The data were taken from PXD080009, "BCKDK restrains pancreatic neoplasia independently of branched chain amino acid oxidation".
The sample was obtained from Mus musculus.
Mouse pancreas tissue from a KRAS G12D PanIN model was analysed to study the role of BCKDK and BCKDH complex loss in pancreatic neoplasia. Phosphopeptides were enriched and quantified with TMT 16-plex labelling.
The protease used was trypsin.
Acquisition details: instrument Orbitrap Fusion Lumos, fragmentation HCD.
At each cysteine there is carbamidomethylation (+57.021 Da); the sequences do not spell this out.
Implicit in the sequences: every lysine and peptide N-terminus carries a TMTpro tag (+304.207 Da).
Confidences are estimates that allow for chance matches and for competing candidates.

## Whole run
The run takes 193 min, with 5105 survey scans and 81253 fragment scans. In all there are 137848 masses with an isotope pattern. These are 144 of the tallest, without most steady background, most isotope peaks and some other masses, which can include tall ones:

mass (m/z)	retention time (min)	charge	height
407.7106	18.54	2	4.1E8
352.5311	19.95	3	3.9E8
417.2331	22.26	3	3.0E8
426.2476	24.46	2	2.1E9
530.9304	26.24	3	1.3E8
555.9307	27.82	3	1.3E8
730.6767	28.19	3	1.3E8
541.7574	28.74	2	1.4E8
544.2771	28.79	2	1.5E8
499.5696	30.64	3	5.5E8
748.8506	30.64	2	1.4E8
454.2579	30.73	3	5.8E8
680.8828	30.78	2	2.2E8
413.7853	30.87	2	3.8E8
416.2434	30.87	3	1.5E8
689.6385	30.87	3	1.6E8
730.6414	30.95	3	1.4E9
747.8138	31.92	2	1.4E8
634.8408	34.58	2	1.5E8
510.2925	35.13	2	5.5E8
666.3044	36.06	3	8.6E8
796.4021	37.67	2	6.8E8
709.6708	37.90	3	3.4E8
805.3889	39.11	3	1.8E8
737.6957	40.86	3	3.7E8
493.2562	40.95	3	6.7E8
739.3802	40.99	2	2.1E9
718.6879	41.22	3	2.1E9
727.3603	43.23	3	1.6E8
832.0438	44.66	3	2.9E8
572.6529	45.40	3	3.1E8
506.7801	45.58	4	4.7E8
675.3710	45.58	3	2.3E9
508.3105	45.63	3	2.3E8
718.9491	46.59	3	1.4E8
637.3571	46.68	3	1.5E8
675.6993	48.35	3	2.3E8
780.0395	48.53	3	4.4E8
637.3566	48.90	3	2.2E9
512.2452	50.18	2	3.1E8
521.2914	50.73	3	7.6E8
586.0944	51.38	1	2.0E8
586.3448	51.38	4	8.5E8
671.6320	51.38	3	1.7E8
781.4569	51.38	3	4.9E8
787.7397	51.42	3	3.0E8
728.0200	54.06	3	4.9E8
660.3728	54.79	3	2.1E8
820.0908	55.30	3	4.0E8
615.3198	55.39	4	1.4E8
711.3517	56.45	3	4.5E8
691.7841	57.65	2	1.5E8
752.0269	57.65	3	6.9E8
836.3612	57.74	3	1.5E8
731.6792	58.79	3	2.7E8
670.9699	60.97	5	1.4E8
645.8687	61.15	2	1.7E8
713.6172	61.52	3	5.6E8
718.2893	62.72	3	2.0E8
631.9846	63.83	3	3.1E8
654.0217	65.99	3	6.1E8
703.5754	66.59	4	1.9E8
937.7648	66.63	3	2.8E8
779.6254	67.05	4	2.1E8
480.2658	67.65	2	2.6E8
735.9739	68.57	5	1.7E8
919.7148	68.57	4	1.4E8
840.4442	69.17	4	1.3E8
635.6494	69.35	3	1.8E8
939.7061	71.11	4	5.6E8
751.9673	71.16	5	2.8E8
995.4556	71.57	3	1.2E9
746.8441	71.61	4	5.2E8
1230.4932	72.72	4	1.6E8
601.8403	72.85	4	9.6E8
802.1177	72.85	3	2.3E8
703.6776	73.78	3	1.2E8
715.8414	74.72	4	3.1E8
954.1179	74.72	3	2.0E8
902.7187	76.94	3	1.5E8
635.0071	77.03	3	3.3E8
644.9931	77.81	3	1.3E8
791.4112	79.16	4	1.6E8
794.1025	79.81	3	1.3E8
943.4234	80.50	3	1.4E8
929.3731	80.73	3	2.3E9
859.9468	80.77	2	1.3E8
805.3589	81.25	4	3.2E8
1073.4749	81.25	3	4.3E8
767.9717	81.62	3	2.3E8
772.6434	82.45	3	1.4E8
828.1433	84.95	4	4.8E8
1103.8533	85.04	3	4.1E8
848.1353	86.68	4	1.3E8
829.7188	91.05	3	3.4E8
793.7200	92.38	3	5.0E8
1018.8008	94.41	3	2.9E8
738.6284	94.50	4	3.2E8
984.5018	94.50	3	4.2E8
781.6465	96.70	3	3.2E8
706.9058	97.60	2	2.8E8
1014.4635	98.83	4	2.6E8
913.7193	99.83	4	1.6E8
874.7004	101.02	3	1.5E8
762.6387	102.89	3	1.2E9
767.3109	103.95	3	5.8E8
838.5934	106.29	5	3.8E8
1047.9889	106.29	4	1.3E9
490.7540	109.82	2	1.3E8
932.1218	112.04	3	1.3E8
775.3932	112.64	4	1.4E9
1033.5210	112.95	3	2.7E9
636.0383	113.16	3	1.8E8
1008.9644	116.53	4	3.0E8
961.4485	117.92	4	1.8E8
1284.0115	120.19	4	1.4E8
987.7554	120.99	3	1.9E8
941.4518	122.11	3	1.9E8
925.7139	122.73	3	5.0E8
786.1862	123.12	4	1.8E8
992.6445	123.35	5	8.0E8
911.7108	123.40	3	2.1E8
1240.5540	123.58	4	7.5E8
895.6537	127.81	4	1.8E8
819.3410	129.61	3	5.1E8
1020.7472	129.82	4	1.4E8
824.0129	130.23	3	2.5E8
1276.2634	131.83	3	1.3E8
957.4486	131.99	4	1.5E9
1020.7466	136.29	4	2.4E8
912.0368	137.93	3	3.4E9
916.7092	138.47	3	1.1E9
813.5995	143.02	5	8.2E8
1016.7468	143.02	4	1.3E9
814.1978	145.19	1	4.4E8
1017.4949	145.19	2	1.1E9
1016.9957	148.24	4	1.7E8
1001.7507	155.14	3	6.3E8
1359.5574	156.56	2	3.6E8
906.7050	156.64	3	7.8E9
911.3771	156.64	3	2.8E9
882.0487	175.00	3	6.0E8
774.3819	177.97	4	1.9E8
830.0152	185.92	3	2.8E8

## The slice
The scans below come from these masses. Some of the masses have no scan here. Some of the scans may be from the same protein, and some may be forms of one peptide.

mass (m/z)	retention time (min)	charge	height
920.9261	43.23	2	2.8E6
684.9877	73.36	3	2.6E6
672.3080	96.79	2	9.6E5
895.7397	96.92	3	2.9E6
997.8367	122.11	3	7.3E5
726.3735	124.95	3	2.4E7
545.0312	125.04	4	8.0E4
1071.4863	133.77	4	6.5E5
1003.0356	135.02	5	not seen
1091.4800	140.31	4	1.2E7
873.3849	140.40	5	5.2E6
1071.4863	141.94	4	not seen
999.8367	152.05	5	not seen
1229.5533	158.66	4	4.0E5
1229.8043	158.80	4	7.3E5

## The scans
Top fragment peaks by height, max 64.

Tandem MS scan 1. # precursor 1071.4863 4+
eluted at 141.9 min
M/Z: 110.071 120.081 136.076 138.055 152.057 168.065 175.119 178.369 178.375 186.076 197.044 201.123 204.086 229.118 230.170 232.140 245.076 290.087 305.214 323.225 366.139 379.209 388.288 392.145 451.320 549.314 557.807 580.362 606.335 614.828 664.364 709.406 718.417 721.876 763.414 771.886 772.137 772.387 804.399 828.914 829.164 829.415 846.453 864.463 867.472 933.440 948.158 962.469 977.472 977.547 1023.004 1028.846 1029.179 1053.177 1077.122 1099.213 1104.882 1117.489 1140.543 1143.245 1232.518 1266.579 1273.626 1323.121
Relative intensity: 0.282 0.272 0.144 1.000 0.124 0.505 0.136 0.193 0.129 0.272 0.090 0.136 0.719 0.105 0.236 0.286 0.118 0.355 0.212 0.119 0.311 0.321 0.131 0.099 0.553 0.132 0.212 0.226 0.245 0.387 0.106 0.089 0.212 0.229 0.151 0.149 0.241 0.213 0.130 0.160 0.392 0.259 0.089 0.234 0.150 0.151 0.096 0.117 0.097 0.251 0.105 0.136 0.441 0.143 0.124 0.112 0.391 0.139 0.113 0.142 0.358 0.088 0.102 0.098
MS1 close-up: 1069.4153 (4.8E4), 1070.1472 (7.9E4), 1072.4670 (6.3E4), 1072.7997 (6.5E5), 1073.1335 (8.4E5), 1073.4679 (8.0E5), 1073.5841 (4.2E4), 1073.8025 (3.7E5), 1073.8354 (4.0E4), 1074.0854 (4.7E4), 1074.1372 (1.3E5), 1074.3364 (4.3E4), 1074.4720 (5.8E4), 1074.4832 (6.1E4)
Shortlist:
1) SLEETLHNVDLS[+79.9663]S[+79.9663]DDELPRDEEALEDSAEEK, probability 0.85
Source protein: Caveolae-associated protein 2 (Cavin2, Q63918)
Fragment annotation:
imm. H: 110.071
intact tag: 305.214
y_1: 451.320
b_7²⁺: 557.807
y_2: 580.362
b_8²⁺: 614.828
b_9²⁺: 664.364
y_3: 709.406
b_10²⁺: 721.876
b_4: 763.414
b_5-H2O: 846.453
b_5: 864.463
y_5: 867.472
b_6: 977.547

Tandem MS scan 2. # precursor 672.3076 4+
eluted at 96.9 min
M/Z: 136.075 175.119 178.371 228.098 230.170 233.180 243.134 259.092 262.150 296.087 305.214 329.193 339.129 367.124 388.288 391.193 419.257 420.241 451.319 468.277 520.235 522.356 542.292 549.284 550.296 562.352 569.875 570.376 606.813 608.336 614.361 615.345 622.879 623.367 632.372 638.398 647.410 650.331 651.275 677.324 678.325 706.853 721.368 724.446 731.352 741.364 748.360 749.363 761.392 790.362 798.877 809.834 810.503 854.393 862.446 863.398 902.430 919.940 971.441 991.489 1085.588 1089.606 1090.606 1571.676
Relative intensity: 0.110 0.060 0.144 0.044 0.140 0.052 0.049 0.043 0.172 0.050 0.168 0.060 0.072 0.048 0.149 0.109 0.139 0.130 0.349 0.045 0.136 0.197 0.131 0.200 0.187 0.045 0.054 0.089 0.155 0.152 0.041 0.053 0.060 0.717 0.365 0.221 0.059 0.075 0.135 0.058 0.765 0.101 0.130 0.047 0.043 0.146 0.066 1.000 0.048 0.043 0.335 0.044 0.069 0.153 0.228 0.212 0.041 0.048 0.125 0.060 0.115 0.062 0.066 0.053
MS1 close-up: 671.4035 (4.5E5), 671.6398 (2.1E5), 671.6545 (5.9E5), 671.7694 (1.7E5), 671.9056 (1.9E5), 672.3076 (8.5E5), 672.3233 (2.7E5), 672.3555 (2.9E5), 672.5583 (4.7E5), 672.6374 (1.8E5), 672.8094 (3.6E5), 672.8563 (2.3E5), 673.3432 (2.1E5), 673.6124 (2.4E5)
Shortlist:
1) DEEALEDS[+79.9663]AEEKMEESR selected as M+1, probability 0.99
Source protein: Caveolae-associated protein 2 (Cavin2, Q63918)
Fragment annotation:
y_1: 175.119
internal-LE: 243.134
internal-EE: 259.092
y_2: 262.150
intact tag: 305.214
y_3: 391.193
b_1: 420.241
y_4: 520.235
y_6²⁺: 542.292
b_2: 549.284
internal-EK: 562.352
y_7²⁺: 606.813
a_3: 650.331
y_5: 651.275
b_3: 678.325
y_9²⁺: 706.853
a_4: 721.368
b_4-H2O: 731.352
y_10-H3PO4²⁺: 741.364
b_4: 749.363
y_11-H3PO4²⁺: 798.877
b_5: 862.446
y_12-H3PO4²⁺: 863.398
y_13-H3PO4²⁺: 919.940
b_6: 991.489

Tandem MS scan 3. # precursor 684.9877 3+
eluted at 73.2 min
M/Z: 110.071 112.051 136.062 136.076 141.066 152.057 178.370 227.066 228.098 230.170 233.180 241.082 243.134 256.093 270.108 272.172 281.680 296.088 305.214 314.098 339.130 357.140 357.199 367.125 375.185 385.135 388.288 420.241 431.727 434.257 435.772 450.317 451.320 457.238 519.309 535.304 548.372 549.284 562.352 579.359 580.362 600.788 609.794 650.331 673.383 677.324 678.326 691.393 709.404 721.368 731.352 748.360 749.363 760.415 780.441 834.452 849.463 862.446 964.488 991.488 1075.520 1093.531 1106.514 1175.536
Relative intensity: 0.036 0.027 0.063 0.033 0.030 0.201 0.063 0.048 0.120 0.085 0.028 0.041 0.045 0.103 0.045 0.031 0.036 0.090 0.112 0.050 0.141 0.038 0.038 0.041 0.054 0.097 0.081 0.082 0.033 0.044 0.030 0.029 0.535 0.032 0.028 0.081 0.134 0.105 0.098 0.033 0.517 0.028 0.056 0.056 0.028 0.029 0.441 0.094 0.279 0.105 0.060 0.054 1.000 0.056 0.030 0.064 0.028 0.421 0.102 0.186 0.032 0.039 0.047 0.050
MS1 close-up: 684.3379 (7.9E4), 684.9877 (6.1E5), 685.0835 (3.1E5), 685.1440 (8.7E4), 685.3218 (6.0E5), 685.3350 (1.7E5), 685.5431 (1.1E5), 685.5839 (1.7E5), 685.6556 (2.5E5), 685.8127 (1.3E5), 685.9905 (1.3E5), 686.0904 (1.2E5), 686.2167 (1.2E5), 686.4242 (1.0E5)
Compared with scan 1, the neutral mass is about 2229.97 Da lighter. Shared peaks include that scan's y_1, y_2 and y_3.
Shortlist:
1) DEEALEDS[+79.9663]AEEK, probability 0.99
Source protein: Caveolae-associated protein 2 (Cavin2, Q63918)
Fragment annotation:
internal-LE: 243.134
y_2-H2O²⁺: 281.680
intact tag: 305.214
b_1: 420.241
y_1: 451.320
b_2: 549.284
y_2-H2O: 562.352
y_2: 580.362
a_3: 650.331
b_3: 678.326
y_3-H2O: 691.393
y_3: 709.404
a_4: 721.368
b_4-H2O: 731.352
b_4: 749.363
y_4: 780.441
a_5: 834.452
y_5-H3PO4: 849.463
b_5: 862.446
y_6-H3PO4: 964.488
b_6: 991.488
y_7-H3PO4: 1093.531
b_7: 1106.514
b_8-H3PO4: 1175.536

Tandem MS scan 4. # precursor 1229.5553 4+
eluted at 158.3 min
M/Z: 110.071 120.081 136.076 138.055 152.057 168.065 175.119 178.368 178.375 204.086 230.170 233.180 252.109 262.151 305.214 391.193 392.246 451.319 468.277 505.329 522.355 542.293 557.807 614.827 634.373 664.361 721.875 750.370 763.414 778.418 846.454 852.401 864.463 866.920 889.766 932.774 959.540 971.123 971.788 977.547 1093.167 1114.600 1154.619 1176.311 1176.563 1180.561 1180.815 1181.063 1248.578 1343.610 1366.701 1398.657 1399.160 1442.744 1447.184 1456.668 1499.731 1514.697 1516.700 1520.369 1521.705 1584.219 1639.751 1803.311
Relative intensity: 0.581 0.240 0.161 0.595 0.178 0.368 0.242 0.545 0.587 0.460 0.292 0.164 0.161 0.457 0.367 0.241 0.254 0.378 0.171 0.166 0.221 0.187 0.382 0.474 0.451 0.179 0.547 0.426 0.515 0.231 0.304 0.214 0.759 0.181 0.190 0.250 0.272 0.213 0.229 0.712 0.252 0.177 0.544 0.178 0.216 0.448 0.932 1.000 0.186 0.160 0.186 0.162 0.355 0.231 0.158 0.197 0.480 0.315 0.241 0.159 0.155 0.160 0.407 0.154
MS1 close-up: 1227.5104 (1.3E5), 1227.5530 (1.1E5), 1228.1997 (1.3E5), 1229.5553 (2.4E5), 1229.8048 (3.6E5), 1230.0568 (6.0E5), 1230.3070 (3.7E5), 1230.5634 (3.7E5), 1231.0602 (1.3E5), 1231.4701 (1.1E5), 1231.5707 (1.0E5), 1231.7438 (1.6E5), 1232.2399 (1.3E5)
Relative to scan 1, the neutral mass is about 632.28 Da heavier. The peaks in common include that scan's b_4, b_5, b_6, b_7²⁺, b_8²⁺, b_9²⁺ and b_10²⁺. Moved by the same mass: that scan's y_5 to 1499.731 (y_10 here).
Shortlist:
1) SLEETLHNVDLS[+79.9663]S[+79.9663]DDELPRDEEALEDSAEEKMEESR, probability 0.98
Source protein: Caveolae-associated protein 2 (Cavin2, Q63918)
Fragment annotation:
imm. H: 110.071
y_1: 175.119
y_4-NH3²⁺: 252.109
y_2: 262.151
intact tag: 305.214
y_3: 391.193
b_1: 392.246
b_2: 505.329
y_6²⁺: 542.293
b_7²⁺: 557.807
b_8²⁺: 614.827
b_3: 634.373
b_9²⁺: 664.361
b_10²⁺: 721.875
y_10²⁺: 750.370
b_4: 763.414
b_11²⁺: 778.418
b_5-H2O: 846.454
b_5: 864.463
y_20³⁺: 889.766
y_21³⁺: 932.774
b_6-H2O: 959.540
y_22³⁺: 971.123
b_6: 977.547
b_7: 1114.600
y_21²⁺: 1398.657
y_21²⁺ isotope: 1399.160
b_10: 1442.744
y_10: 1499.731
b_29-H3PO4²⁺: 1803.311

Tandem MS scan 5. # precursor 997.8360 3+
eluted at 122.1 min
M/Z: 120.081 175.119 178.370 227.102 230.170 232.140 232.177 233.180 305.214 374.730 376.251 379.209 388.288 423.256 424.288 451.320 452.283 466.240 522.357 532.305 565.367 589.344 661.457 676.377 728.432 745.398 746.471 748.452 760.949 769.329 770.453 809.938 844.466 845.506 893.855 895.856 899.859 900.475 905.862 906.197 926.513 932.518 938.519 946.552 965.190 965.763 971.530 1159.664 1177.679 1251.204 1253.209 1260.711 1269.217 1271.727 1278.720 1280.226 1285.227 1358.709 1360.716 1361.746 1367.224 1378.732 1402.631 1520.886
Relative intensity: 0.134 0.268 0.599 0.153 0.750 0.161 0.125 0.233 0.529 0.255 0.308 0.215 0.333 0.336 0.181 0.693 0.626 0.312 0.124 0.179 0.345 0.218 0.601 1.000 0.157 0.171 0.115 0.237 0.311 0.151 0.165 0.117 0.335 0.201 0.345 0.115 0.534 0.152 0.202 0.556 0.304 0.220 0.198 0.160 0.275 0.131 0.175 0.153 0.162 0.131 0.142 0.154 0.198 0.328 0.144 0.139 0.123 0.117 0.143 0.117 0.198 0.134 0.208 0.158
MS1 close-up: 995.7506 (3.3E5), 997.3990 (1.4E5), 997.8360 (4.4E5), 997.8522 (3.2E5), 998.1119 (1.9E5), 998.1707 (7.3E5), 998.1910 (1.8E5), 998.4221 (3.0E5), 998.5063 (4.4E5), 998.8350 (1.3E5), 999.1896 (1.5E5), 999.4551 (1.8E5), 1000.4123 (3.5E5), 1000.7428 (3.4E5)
Shortlist:
1) ASS[+79.9663]GKSS[+79.9663]PFKVS[+79.9663]PLSFGR, probability 0.40
2) ASSGKS[+79.9663]S[+79.9663]PFKVS[+79.9663]PLSFGR, probability 0.25
3) AS[+79.9663]SGKSS[+79.9663]PFKVS[+79.9663]PLSFGR, probability 0.15
Source protein: Caveolae-associated protein 2 (Cavin2, Q63918)
Fragment annotation, assuming the first:
imm. F: 120.081
y_1: 175.119
y_2: 232.140
intact tag: 305.214
b_1: 376.251
y_3: 379.209
y_4: 466.240
b_3-H3PO4: 532.305
y_6: 676.377
y_7-H3PO4: 745.398
y_11-H3PO4²⁺: 760.949
y_11²⁺: 809.938
y_8-H3PO4: 844.466
y_11-H3PO4: 1520.886

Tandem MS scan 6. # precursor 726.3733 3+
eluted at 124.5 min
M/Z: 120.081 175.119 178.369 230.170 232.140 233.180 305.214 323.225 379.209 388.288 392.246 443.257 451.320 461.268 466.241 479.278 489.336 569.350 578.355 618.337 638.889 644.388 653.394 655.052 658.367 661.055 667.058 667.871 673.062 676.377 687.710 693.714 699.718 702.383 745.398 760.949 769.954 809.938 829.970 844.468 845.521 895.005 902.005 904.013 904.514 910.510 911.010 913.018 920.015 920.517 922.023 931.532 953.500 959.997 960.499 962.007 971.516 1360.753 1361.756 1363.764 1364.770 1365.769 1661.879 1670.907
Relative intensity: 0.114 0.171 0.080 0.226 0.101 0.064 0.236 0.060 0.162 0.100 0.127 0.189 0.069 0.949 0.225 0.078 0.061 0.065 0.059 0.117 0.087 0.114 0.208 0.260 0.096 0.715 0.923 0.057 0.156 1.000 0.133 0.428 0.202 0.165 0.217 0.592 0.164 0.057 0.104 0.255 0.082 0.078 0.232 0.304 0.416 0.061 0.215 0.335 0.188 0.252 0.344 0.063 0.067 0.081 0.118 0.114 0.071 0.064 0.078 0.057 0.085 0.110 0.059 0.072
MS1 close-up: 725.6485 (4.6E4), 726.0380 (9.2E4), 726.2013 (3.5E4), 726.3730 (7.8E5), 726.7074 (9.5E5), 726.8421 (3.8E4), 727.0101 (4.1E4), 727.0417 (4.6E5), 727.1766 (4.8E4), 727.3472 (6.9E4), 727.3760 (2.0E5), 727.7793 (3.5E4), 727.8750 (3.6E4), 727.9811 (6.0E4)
Shortlist:
1) SS[+79.9663]PFKVS[+79.9663]PLSFGR, probability 0.99
Source protein: Caveolae-associated protein 2 (Cavin2, Q63918)
Fragment annotation:
imm. F: 120.081
y_1: 175.119
y_2: 232.140
intact tag: 305.214
y_3: 379.209
b_1: 392.246
b_2-H3PO4: 461.268
y_4: 466.241
b_5-H3PO4²⁺: 569.350
b_5²⁺: 618.337
y_9-H3PO4²⁺: 638.889
y_6-H2O: 658.367
b_6²⁺: 667.871
y_6: 676.377
p-H3PO4³⁺: 693.714
b_7-H3PO4²⁺: 702.383
y_7-H3PO4: 745.398
y_11-H3PO4²⁺: 760.949
y_11²⁺: 809.938
y_8-H3PO4: 844.468

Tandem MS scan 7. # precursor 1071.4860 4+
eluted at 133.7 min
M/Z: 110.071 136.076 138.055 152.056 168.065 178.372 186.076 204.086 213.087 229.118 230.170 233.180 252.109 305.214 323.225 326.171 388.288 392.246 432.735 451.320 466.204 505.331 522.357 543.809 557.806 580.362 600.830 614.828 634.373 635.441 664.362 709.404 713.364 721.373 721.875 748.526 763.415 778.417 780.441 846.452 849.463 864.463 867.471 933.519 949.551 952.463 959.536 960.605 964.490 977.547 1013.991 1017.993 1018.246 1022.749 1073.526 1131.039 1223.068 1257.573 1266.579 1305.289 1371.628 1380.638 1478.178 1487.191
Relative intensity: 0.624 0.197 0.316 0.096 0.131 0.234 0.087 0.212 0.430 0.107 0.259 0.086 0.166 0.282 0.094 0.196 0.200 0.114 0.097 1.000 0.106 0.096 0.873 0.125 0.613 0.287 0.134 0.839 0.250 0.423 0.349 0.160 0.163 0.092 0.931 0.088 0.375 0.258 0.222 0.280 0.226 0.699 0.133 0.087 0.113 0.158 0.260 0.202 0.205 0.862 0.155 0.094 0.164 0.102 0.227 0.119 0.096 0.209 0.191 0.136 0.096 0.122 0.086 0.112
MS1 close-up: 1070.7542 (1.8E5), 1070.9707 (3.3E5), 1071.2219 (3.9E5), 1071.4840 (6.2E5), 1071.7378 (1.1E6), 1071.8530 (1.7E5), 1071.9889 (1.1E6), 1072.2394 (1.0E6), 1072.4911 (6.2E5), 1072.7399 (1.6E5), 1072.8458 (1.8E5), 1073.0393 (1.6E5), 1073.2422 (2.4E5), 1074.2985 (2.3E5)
Same precursor as scan 1, but 8 min earlier. A modification may sit on another residue here, which would move the fragments between the two sites. Recurring here: scan 1's b_6, b_7²⁺, b_8²⁺, b_9²⁺, b_10²⁺, y_1, y_2 and y_3.
Shortlist:
1) SLEETLHNVDLSS[+79.9663]DDELPRDEEALEDS[+79.9663]AEEK, probability 0.60
2) SLEETLHNVDLS[+79.9663]SDDELPRDEEALEDS[+79.9663]AEEK, probability 0.40
Source protein: Caveolae-associated protein 2 (Cavin2, Q63918)
Fragment annotation, assuming the first:
imm. H: 110.071
internal-DL: 229.118
internal-HN: 252.109
intact tag: 305.214
b_1: 392.246
y_1: 451.320
internal-HNVD: 466.204
b_2: 505.331
b_7²⁺: 557.806
y_2: 580.362
b_8²⁺: 614.828
b_3: 634.373
b_9²⁺: 664.362
y_3: 709.404
b_10-NH3²⁺: 713.364
b_10²⁺: 721.875
b_4: 763.415
b_11²⁺: 778.417
y_4: 780.441
b_5-H2O: 846.452
y_5-H3PO4: 849.463
b_5: 864.463
a_6: 949.551
y_14-H3PO4²⁺: 952.463
b_6-H2O: 959.536
y_6-H3PO4: 964.490
b_6: 977.547
y_16-H3PO4²⁺: 1073.526
y_17-H3PO4²⁺: 1131.039

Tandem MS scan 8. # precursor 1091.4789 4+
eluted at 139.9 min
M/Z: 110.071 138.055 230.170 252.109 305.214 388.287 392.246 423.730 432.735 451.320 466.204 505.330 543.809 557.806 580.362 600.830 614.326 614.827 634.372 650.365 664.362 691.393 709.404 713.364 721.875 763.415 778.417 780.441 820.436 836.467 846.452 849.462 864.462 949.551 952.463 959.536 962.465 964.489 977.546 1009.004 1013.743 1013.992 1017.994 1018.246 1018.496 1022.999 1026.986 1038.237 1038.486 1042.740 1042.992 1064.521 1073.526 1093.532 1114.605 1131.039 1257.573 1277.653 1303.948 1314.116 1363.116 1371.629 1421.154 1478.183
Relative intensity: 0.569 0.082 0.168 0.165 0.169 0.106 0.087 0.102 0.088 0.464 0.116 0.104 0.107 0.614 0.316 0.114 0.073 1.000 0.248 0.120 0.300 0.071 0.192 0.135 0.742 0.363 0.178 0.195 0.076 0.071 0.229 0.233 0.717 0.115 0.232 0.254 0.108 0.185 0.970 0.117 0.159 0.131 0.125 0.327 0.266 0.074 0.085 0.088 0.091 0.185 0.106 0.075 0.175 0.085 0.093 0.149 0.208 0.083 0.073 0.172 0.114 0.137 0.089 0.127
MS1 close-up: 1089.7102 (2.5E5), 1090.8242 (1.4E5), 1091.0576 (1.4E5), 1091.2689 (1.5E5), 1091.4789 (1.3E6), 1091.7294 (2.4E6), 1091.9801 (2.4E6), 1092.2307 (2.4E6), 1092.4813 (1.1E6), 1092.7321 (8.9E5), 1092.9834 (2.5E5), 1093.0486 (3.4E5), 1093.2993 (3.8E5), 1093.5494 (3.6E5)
Compared with scan 1, the neutral mass is about 79.97 Da heavier. The peaks in common include that scan's b_6, b_7²⁺, b_8²⁺, b_9²⁺, b_10²⁺, y_1, y_2 and y_3.
Shortlist:
1) SLEETLHNVDLS[+79.9663]S[+79.9663]DDELPRDEEALEDS[+79.9663]AEEK, probability 0.95
Source protein: Caveolae-associated protein 2 (Cavin2, Q63918)
Fragment annotation:
imm. H: 110.071
internal-HN: 252.109
intact tag: 305.214
b_1: 392.246
y_1: 451.320
internal-HNVD: 466.204
b_2: 505.330
b_7²⁺: 557.806
y_2: 580.362
b_8²⁺: 614.827
b_3: 634.372
b_9²⁺: 664.362
y_3-H2O: 691.393
y_3: 709.404
b_10-NH3²⁺: 713.364
b_10²⁺: 721.875
b_4: 763.415
b_11²⁺: 778.417
y_4: 780.441
a_5: 836.467
b_5-H2O: 846.452
y_5-H3PO4: 849.462
b_5: 864.462
a_6: 949.551
y_14-H3PO4²⁺: 952.463
b_6-H2O: 959.536
y_6-H3PO4: 964.489
b_6: 977.546
y_15-H3PO4²⁺: 1009.004
y_16-H3PO4²⁺: 1073.526
y_7-H3PO4: 1093.532
b_7: 1114.605
y_17-H3PO4²⁺: 1131.039
y_9-H3PO4: 1277.653

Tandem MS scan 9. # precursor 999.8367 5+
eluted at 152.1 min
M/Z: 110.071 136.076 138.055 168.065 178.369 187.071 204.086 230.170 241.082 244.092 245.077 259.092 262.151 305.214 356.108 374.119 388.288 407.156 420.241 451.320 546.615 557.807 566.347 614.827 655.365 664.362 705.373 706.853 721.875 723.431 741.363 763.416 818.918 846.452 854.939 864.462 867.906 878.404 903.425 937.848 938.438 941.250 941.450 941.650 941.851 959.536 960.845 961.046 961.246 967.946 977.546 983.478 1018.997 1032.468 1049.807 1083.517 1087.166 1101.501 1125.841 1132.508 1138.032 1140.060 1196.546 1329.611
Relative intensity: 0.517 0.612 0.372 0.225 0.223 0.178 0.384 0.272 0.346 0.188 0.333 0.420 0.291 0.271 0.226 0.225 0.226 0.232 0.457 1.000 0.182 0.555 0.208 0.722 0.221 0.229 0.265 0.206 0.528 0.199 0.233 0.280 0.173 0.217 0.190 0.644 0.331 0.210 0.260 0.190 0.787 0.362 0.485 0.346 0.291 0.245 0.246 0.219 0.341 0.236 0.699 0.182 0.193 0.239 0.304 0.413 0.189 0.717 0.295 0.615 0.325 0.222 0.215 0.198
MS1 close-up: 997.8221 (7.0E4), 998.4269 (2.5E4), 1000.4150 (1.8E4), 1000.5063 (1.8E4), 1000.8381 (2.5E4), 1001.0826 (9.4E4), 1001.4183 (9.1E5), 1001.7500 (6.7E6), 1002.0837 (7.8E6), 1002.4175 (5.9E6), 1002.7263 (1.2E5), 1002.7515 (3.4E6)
Against scan 4, this peptide measures about 79.96 Da heavier. The peaks in common include that scan's b_4, b_5, b_6, b_7²⁺, b_8²⁺, b_9²⁺, b_10²⁺ and y_2.
Shortlist:
1) SLEETLHNVDLS[+79.9663]S[+79.9663]DDELPRDEEALEDS[+79.9663]AEEKMEESR, probability 0.55
Source protein: Caveolae-associated protein 2 (Cavin2, Q63918), if the peptide is right
Fragment annotation:
imm. H: 110.071
y_2: 262.151
intact tag: 305.214
internal-DEE-H2O: 356.108
internal-DEE: 374.119
b_7²⁺: 557.807
b_8²⁺: 614.827
b_9²⁺: 664.362
y_9²⁺: 706.853
b_10²⁺: 721.875
y_10-H3PO4²⁺: 741.363
b_4: 763.416
b_5-H2O: 846.452
b_5: 864.462
b_6-H2O: 959.536
b_6: 977.546
b_17-H3PO4²⁺: 1132.508

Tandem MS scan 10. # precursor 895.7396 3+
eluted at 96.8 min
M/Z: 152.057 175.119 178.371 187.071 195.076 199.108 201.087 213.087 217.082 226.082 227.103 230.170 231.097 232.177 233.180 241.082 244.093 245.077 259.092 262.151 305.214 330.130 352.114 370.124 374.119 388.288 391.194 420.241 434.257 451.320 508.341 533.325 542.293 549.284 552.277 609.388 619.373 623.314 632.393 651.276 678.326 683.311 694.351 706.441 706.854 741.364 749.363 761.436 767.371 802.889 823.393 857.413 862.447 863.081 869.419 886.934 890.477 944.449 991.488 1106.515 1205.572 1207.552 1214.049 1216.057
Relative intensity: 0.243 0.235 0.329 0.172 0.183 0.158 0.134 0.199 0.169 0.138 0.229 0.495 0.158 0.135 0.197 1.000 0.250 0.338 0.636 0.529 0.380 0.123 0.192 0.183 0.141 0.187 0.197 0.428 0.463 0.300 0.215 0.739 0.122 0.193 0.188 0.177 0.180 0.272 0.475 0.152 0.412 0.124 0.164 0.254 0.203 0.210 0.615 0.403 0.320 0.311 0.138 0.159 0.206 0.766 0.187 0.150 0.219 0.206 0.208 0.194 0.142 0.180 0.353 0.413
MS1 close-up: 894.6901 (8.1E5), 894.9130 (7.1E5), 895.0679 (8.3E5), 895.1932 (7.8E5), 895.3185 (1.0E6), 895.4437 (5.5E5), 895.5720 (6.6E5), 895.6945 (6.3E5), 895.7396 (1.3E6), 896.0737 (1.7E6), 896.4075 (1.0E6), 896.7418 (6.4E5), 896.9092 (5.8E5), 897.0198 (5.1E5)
Relative to scan 3, the neutral mass is about 632.26 Da heavier. Shared peaks include that scan's b_1, b_2, b_3, b_4, b_5, b_6 and b_7.
Shortlist:
1) DEEALEDS[+79.9663]AEEKMEESR, probability 0.99
Source protein: Caveolae-associated protein 2 (Cavin2, Q63918)
Fragment annotation:
y_1: 175.119
y_2: 262.151
intact tag: 305.214
internal-EEA: 330.130
y_3: 391.194
b_1: 420.241
y_6²⁺: 542.293
b_2: 549.284
y_5: 651.276
b_3: 678.326
y_9²⁺: 706.854
y_10-H3PO4²⁺: 741.364
b_4: 749.363
b_5: 862.447
p-H3PO4³⁺: 863.081
b_6: 991.488
b_7: 1106.515

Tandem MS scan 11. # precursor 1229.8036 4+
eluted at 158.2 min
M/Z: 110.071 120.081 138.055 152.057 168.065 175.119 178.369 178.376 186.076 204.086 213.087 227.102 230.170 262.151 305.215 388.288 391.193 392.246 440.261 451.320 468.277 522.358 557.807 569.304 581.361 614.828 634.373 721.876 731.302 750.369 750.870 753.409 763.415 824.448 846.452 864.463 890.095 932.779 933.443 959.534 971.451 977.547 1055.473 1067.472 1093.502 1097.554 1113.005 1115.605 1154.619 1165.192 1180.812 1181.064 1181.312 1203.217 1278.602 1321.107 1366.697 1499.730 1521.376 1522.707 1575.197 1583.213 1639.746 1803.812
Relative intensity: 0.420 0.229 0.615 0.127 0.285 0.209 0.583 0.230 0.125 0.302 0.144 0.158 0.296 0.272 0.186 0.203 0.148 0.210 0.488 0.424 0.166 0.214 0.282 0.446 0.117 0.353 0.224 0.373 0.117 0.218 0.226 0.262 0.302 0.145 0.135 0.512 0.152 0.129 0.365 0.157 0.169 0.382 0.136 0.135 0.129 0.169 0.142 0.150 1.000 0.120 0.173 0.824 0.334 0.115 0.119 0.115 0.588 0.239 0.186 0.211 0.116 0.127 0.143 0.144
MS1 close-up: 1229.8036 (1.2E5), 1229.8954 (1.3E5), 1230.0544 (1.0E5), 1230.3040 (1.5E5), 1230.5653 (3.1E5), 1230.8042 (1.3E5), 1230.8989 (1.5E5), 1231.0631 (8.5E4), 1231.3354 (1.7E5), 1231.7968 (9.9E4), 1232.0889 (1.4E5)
Shortlist:
1) SLEETLHNVDLS[+79.9663]S[+79.9663]DDELPRDEEALEDSAEEKMEESR selected as M+1, probability 0.90
Source protein: Caveolae-associated protein 2 (Cavin2, Q63918)
Fragment annotation:
imm. H: 110.071
y_1: 175.119
y_2: 262.151
intact tag: 305.215
y_3: 391.193
b_1: 392.246
b_7²⁺: 557.807
b_8²⁺: 614.828
b_3: 634.373
b_10²⁺: 721.876
y_10²⁺: 750.369
y_10²⁺ isotope: 750.870
b_4: 763.415
b_5-H2O: 846.452
b_5: 864.463
y_21³⁺: 932.779
b_6-H2O: 959.534
b_6: 977.547
y_16²⁺: 1093.502
y_10: 1499.730

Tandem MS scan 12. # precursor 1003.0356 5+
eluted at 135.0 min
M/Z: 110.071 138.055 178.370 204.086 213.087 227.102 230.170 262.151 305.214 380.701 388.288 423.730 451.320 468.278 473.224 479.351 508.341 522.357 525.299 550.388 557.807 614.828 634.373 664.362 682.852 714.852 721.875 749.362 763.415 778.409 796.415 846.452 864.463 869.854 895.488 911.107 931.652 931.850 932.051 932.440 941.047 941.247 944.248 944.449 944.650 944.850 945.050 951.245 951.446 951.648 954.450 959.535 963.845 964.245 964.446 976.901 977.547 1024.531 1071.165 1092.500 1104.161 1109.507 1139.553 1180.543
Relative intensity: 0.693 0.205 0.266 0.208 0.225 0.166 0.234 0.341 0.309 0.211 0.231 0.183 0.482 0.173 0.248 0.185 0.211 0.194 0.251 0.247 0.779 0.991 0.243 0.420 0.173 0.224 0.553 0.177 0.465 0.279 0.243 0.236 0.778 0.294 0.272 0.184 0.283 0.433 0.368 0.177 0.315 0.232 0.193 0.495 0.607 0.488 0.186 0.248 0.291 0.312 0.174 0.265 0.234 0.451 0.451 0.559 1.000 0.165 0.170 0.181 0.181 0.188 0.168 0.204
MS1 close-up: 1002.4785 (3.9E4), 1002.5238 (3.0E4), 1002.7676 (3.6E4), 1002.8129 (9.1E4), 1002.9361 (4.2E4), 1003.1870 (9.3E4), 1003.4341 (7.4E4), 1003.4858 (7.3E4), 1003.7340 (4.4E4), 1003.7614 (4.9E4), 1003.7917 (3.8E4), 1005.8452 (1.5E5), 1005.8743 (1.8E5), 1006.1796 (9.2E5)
Shortlist:
1) SLEETLHNVDLS[+79.9663]S[+79.9663]DDELPRDEEALEDS[+79.9663]AEEKM[+15.9949]EESR, probability 0.45
Source protein: Caveolae-associated protein 2 (Cavin2, Q63918), if the peptide is right
Fragment annotation:
imm. H: 110.071
y_2: 262.151
intact tag: 305.214
internal-LEET: 473.224
b_7²⁺: 557.807
b_8²⁺: 614.828
b_3: 634.373
b_9²⁺: 664.362
y_9-CH4SO²⁺: 682.852
y_9²⁺: 714.852
b_10²⁺: 721.875
y_10-H3PO4²⁺: 749.362
b_4: 763.415
b_5-H2O: 846.452
b_5: 864.463
b_6-H2O: 959.535
b_6: 977.547
y_16-H3PO4²⁺: 1092.500

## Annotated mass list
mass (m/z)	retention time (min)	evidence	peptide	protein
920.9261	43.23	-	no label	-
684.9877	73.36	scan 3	DEEALEDS[+79.9663]AEEK	Cavin2
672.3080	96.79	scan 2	DEEALEDS[+79.9663]AEEKMEESR selected as M+1	Cavin2
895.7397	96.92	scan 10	DEEALEDS[+79.9663]AEEKMEESR	Cavin2
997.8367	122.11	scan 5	ASS[+79.9663]GKSS[+79.9663]PFKVS[+79.9663]PLSFGR (site uncertain)	Cavin2
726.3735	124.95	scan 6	SS[+79.9663]PFKVS[+79.9663]PLSFGR	Cavin2
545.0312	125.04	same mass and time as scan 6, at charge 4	SS[+79.9663]PFKVS[+79.9663]PLSFGR	Cavin2
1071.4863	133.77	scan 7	SLEETLHNVDLSS[+79.9663]DDELPRDEEALEDS[+79.9663]AEEK (site uncertain)	Cavin2
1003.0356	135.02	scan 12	SLEETLHNVDLS[+79.9663]S[+79.9663]DDELPRDEEALEDS[+79.9663]AEEKM[+15.9949]EESR (only a guess)	Cavin2, if the peptide is right
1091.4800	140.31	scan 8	SLEETLHNVDLS[+79.9663]S[+79.9663]DDELPRDEEALEDS[+79.9663]AEEK	Cavin2
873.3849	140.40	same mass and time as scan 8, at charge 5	SLEETLHNVDLS[+79.9663]S[+79.9663]DDELPRDEEALEDS[+79.9663]AEEK	Cavin2
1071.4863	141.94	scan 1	SLEETLHNVDLS[+79.9663]S[+79.9663]DDELPRDEEALEDSAEEK	Cavin2
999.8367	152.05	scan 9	SLEETLHNVDLS[+79.9663]S[+79.9663]DDELPRDEEALEDS[+79.9663]AEEKMEESR (uncertain)	Cavin2, if the peptide is right
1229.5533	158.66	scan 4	SLEETLHNVDLS[+79.9663]S[+79.9663]DDELPRDEEALEDSAEEKMEESR	Cavin2
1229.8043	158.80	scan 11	SLEETLHNVDLS[+79.9663]S[+79.9663]DDELPRDEEALEDSAEEKMEESR selected as M+1	Cavin2

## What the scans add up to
- Scans 1, 2, 3, 4, 5, 6, 7, 8, 10 and 11: 6 peptides of Caveolae-associated protein 2 (Cavin2, Q63918). These scans cover residues 192-227 and 282-299 of its 418 residues. Scans 9 and 12 may belong here too.